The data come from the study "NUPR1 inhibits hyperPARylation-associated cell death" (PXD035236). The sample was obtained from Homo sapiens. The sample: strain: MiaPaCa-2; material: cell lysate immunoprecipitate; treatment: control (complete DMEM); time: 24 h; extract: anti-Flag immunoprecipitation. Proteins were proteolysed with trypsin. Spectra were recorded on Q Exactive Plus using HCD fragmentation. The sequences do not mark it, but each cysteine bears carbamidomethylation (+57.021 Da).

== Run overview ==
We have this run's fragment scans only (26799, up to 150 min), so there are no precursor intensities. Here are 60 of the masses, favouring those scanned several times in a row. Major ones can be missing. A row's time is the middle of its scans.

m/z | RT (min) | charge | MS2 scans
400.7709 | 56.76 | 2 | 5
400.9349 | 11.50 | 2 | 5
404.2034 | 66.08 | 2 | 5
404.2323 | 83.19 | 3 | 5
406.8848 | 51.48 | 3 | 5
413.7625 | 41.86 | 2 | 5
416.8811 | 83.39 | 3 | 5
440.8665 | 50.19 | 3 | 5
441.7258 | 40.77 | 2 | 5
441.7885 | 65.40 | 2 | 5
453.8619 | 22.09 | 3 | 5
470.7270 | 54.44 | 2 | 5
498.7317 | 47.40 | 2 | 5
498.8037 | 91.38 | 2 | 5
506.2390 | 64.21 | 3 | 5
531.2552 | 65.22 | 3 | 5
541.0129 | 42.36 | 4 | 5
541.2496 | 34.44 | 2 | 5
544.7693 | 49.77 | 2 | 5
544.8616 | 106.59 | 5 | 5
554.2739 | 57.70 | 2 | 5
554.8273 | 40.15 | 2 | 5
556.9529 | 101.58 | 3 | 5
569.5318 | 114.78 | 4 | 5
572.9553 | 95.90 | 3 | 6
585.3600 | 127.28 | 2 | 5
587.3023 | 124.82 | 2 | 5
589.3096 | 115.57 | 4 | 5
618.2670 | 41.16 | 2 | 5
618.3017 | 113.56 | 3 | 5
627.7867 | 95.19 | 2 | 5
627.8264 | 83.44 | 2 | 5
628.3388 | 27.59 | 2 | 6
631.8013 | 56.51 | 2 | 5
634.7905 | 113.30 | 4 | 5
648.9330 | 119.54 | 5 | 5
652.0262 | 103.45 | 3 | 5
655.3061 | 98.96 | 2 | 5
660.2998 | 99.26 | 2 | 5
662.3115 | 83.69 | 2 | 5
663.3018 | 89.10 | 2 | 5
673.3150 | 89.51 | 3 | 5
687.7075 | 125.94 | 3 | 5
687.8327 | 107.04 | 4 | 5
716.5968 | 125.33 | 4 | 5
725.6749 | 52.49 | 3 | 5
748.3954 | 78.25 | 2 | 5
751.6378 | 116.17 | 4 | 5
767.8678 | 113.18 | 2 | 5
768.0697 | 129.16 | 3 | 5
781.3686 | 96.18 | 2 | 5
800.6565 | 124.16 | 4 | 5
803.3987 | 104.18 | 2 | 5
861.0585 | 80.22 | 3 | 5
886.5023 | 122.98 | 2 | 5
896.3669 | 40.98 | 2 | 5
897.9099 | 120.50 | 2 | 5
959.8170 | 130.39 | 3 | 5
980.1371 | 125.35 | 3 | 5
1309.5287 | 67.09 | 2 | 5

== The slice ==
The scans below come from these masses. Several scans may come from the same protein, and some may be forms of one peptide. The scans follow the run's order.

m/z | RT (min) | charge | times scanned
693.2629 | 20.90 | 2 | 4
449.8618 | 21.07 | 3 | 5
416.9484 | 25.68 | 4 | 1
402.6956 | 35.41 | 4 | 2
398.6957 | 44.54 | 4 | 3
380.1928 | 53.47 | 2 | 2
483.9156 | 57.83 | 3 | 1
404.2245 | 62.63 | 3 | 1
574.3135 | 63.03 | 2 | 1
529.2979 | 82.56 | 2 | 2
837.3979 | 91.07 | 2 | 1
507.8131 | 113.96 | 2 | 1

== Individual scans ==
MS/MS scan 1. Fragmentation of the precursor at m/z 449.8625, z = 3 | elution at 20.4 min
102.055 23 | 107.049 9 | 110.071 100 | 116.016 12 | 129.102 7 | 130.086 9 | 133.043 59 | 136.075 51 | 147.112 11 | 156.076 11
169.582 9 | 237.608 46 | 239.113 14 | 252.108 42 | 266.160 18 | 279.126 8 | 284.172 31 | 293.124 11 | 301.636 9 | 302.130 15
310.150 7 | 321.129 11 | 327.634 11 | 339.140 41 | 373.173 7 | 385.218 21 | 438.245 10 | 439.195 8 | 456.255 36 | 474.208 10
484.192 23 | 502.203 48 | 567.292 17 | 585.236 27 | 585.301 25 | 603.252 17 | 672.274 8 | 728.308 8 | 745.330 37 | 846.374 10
First choice: HNSYTCEATHK (confidence 0.99)
What each peak is: 102.055 imm(E), 110.071 imm(H), 129.102 y1-H2O, 130.086 y1-NH3, 133.043 imm(C(cam)), 136.075 imm(Y), 147.112 y1, 239.113 internal TH, 252.108 b2, 266.160 y2-H2O, 284.172 y2, 293.124 b5-H2O++, 302.130 b5++, 310.150 internal ATH, 321.129 b3-H2O, 339.140 b3, 373.173 y6++, 385.218 y3, 438.245 y4-H2O, 439.195 internal EATH, 456.255 y4, 474.208 a4, 484.192 b4-H2O, 502.203 b4, 567.292 y5-H2O, 585.236 b5-H2O, 585.301 y5, 603.252 b5, 728.308 y6-NH3, 745.330 y6, 846.374 y7

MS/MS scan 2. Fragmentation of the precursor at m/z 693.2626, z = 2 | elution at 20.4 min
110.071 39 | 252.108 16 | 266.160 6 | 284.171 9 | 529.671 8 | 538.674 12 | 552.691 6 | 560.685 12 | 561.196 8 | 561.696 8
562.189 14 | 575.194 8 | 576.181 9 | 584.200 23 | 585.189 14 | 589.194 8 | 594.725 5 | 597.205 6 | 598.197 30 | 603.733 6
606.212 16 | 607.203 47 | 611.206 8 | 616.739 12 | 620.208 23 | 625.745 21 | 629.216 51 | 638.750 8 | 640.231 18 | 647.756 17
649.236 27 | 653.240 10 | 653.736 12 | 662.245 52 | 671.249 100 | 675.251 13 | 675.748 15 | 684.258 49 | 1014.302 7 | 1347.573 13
First choice: none found

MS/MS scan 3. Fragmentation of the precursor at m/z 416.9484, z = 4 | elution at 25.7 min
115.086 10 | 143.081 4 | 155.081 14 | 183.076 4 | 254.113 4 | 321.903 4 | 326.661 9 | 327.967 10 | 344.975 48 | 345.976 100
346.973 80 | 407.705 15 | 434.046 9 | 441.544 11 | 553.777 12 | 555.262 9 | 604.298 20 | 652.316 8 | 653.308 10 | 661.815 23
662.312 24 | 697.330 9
First choice: AAAEDVNVTFEDQQK (confidence 0.60) / anything else (confidence 0.40)
Source protein: Prefoldin subunit 4 (PFDN4, Q9NQP4), if the peptide is right
What each peak is: 115.086 a2, 143.081 b2, 604.298 y10++, 653.308 y11-NH3++, 661.815 y11++, 662.312 y11++ isotope

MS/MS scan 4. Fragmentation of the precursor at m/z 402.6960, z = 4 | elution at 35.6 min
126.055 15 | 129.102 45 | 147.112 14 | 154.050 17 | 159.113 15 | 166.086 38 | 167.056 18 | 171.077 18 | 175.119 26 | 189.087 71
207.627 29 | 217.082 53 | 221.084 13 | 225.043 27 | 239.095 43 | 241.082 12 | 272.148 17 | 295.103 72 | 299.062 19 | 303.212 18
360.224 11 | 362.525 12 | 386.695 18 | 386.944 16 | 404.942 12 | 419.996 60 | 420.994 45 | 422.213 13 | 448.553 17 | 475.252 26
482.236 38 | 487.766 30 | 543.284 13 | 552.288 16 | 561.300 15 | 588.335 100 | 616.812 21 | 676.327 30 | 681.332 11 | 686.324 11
First choice: VM[Oxidation]EEEGLKDEEKR (confidence 0.99)
Source protein: Serine/threonine-protein kinase 38 (STK38, Q15208)
What each peak is: 175.119 y1, 207.627 y3-H2O++, 272.148 y4-H2O++, 303.212 y2, 386.695 precursor-CH4SO++++, 386.944 precursor-CH4SO++++ isotope, 487.766 y8++, 543.284 y4-H2O, 552.288 y9++, 561.300 y4, 616.812 y10++, 676.327 y5, 681.332 y11++

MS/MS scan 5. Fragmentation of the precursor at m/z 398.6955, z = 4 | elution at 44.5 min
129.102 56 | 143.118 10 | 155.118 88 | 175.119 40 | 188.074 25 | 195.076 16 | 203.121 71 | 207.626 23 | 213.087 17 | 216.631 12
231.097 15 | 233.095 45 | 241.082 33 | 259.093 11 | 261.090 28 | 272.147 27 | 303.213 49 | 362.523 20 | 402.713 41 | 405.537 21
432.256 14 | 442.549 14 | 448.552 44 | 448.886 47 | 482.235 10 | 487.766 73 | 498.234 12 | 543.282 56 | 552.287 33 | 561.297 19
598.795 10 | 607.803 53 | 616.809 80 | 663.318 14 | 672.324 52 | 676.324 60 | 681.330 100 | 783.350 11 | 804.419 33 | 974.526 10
Compared with scan 4, the neutral mass is about 16.00 Da lighter. The peaks in common include that scan's y1, y2, y4, y5, y8++, y9++, y10++ and y11++.
First choice: VMEEEGLKDEEKR (confidence 0.99)
Source protein: Serine/threonine-protein kinase 38 (STK38, Q15208)
What each peak is: 175.119 y1, 203.121 a2, 207.626 y3-H2O++, 216.631 y3++, 231.097 internal EE-CO, 233.095 internal ME-CO, 241.082 internal EE-H2O, 259.093 internal EE, 261.090 internal ME, 272.147 y4-H2O++, 303.213 y2, 402.713 y6++, 432.256 y3, 487.766 y8++, 498.234 y12+++, 543.282 y4-H2O, 552.287 y9++, 561.297 y4, 607.803 y10-H2O++, 616.809 y10++, 672.324 y11-H2O++, 676.324 y5, 681.330 y11++, 804.419 y6, 974.526 y8

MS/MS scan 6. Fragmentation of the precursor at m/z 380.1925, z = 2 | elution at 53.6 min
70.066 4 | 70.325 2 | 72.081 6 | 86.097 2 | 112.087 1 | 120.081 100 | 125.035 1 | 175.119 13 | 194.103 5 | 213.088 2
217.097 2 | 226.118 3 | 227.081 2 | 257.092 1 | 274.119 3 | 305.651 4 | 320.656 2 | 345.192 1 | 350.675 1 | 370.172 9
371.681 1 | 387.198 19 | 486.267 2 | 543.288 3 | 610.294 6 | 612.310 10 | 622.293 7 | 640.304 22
First choice: FS[Dehydrated]GVPDR (confidence 0.90)
Source protein: Immunoglobulin kappa variable 2D-26 (IGKV2D-26, A0A0A0MRZ7) (or a close relative)
What each peak is: 70.066 imm(P), 72.081 imm(V), 112.087 imm(R-NH3), 120.081 imm(F), 175.119 y1, 213.088 internal PD, 217.097 b2, 226.118 internal S[Dehydrated]GV, 274.119 b3, 370.172 y3-NH3, 371.681 precursor-NH3++, 387.198 y3, 486.267 y4, 543.288 y5, 612.310 y6

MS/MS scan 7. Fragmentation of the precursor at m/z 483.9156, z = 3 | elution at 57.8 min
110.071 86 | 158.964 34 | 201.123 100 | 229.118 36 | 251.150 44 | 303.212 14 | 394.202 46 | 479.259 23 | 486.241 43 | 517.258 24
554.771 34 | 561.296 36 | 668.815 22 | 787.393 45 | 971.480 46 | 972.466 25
First choice: DLLHPSPEEEKR (confidence 0.99)
Source protein: Small ribosomal subunit protein eS27 (RPS27, P42677)
What each peak is: 110.071 imm(H), 201.123 a2, 229.118 b2, 251.150 internal LH, 303.212 y2, 394.202 y6++, 479.259 b4, 486.241 y8++, 554.771 y9++, 561.296 y4, 787.393 y6, 971.480 y8

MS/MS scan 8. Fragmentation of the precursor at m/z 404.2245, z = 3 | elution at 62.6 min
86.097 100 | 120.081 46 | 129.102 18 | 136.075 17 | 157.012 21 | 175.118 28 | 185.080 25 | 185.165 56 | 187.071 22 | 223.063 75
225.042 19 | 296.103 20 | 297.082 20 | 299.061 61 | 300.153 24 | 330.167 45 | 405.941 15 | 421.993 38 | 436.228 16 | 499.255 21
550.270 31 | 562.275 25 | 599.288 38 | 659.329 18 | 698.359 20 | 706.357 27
First choice: no reliable match

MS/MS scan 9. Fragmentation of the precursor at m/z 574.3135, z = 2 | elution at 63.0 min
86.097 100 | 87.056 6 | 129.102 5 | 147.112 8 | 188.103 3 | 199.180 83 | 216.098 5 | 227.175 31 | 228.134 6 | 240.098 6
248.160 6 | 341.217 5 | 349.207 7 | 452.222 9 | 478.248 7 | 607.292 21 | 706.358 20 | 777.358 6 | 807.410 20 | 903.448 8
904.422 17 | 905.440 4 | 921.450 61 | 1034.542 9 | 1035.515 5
First choice: LLNTVEETTK (confidence 0.99)
Source protein: Kinesin-like protein KIF11 (KIF11, P52732)
What each peak is: 86.097 imm(L/I), 87.056 imm(N), 129.102 y1-H2O, 147.112 y1, 188.103 internal NT-CO, 199.180 a2, 216.098 internal NT, 227.175 b2, 228.134 internal LN, 248.160 y2, 341.217 b3, 349.207 y3, 452.222 y8-H2O++, 478.248 y4, 607.292 y5, 706.358 y6, 807.410 y7, 903.448 y8-H2O, 904.422 y8-NH3, 921.450 y8, 1034.542 y9

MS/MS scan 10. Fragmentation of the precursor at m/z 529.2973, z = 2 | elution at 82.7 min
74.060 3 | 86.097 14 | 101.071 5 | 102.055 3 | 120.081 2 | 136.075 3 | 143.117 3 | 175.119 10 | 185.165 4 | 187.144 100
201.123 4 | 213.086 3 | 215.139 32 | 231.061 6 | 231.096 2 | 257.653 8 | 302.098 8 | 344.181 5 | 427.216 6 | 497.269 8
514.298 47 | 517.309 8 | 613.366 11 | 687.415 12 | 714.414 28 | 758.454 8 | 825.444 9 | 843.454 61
First choice: TLETVPLER (confidence 0.99)
Source protein: Heterogeneous nuclear ribonucleoproteins A2/B1 (HNRNPA2B1, P22626)
What each peak is: 74.060 a1, 86.097 imm(L/I), 102.055 imm(E), 175.119 y1, 187.144 a2, 201.123 internal TV, 213.086 internal ET-H2O, 215.139 b2, 231.096 internal ET, 257.653 y4++, 344.181 b3, 427.216 b4-H2O, 497.269 y4-NH3, 514.298 y4, 613.366 y5, 714.414 y6, 825.444 y7-H2O, 843.454 y7

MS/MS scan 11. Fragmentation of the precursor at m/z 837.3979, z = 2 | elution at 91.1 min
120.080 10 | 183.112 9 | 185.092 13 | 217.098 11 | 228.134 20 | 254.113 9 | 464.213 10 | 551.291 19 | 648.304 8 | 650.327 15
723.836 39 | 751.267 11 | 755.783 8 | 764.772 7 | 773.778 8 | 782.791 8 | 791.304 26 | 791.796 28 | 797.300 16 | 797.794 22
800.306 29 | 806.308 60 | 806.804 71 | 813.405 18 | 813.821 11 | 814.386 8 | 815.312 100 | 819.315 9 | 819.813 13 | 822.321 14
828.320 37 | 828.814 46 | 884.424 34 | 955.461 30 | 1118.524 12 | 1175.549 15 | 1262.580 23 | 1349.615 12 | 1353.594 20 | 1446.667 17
First choice: none found

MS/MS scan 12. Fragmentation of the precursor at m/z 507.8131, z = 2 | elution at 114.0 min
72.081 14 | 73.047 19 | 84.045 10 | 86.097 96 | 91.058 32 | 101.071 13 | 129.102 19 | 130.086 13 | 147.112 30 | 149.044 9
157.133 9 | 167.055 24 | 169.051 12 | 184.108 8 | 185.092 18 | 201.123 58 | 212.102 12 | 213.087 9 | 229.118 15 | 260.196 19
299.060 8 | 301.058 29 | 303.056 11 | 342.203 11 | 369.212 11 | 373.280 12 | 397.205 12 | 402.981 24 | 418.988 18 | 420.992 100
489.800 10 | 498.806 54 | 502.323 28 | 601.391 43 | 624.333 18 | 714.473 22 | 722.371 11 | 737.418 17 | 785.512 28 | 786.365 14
First choice: QTALVELLK (confidence 0.99)
Source protein: Albumin (ALB, P02769, Bos taurus), a common contaminant
What each peak is: 72.081 imm(V), 84.045 imm(E-H2O), 86.097 imm(L/I), 101.071 a1, 129.102 y1-H2O, 130.086 y1-NH3, 147.112 y1, 201.123 internal VE-CO, 212.102 b2-H2O, 213.087 b2-NH3, 229.118 internal VE, 260.196 y2, 342.203 internal LVE, 373.280 y3, 397.205 b4-NH3, 498.806 precursor-H2O++, 502.323 y4, 601.391 y5, 624.333 b6-H2O, 714.473 y6, 737.418 b7-H2O, 785.512 y7

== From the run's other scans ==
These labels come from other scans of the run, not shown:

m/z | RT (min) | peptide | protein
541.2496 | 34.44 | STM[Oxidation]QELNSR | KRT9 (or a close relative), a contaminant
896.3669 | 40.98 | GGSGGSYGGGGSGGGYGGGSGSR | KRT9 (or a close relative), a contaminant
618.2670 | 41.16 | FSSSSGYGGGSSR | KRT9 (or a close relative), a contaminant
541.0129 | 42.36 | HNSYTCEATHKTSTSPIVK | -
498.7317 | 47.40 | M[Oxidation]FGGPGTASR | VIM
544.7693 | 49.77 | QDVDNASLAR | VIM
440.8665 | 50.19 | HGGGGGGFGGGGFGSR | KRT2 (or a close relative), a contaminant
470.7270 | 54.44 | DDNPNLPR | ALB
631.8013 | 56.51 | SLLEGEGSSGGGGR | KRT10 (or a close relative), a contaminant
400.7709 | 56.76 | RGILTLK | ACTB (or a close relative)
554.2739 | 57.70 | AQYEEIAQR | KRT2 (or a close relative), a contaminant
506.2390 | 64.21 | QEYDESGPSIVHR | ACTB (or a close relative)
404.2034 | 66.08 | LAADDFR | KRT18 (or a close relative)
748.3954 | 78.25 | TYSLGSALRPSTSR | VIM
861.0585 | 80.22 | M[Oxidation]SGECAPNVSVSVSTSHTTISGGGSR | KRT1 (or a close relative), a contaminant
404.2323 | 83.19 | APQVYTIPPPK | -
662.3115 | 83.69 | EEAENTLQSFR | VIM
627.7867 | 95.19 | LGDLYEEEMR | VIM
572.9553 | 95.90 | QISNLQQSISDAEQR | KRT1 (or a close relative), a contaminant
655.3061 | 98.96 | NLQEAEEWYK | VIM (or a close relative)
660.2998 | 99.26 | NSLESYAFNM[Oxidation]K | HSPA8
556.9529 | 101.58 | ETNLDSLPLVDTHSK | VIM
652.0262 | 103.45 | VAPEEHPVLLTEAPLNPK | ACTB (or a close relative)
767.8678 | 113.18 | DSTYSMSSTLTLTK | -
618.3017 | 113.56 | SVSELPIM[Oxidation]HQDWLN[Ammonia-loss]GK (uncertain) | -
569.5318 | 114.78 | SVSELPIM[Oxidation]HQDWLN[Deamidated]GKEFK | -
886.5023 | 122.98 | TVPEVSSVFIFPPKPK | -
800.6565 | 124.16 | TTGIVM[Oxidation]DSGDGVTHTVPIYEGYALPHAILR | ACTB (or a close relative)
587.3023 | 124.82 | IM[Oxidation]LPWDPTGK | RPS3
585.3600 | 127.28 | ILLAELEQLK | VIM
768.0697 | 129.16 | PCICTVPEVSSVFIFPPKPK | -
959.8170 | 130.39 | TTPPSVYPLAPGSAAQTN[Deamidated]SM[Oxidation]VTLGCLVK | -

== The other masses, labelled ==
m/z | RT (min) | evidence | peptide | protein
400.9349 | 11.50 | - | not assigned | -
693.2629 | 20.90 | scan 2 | not assigned | -
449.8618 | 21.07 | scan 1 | HNSYTCEATHK | -
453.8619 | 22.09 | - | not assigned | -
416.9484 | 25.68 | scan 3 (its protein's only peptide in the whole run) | AAAEDVNVTFEDQQK (uncertain) | PFDN4, if the peptide is right (rests on one peptide)
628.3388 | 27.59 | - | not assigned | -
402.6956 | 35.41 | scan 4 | VM[Oxidation]EEEGLKDEEKR | STK38
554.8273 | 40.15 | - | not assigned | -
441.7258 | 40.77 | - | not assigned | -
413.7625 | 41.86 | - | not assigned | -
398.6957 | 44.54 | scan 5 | VMEEEGLKDEEKR | STK38
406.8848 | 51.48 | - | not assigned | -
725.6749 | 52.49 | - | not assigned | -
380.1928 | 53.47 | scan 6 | FS[Dehydrated]GVPDR | IGKV2D-26 (or a close relative)
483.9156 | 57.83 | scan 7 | DLLHPSPEEEKR | RPS27
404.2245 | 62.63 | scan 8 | not assigned | -
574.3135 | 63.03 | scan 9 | LLNTVEETTK | KIF11
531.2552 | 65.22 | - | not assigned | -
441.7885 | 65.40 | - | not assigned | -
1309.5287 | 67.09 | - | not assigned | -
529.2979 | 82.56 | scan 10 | TLETVPLER | HNRNPA2B1
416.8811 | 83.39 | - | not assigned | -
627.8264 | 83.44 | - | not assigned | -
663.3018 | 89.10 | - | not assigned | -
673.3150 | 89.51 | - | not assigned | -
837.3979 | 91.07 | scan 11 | not assigned | -
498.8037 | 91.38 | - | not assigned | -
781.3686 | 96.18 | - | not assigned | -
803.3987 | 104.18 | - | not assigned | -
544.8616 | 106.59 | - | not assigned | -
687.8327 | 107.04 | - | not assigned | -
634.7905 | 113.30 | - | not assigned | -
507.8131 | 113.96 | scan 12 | QTALVELLK | ALB of Bos taurus, a contaminant
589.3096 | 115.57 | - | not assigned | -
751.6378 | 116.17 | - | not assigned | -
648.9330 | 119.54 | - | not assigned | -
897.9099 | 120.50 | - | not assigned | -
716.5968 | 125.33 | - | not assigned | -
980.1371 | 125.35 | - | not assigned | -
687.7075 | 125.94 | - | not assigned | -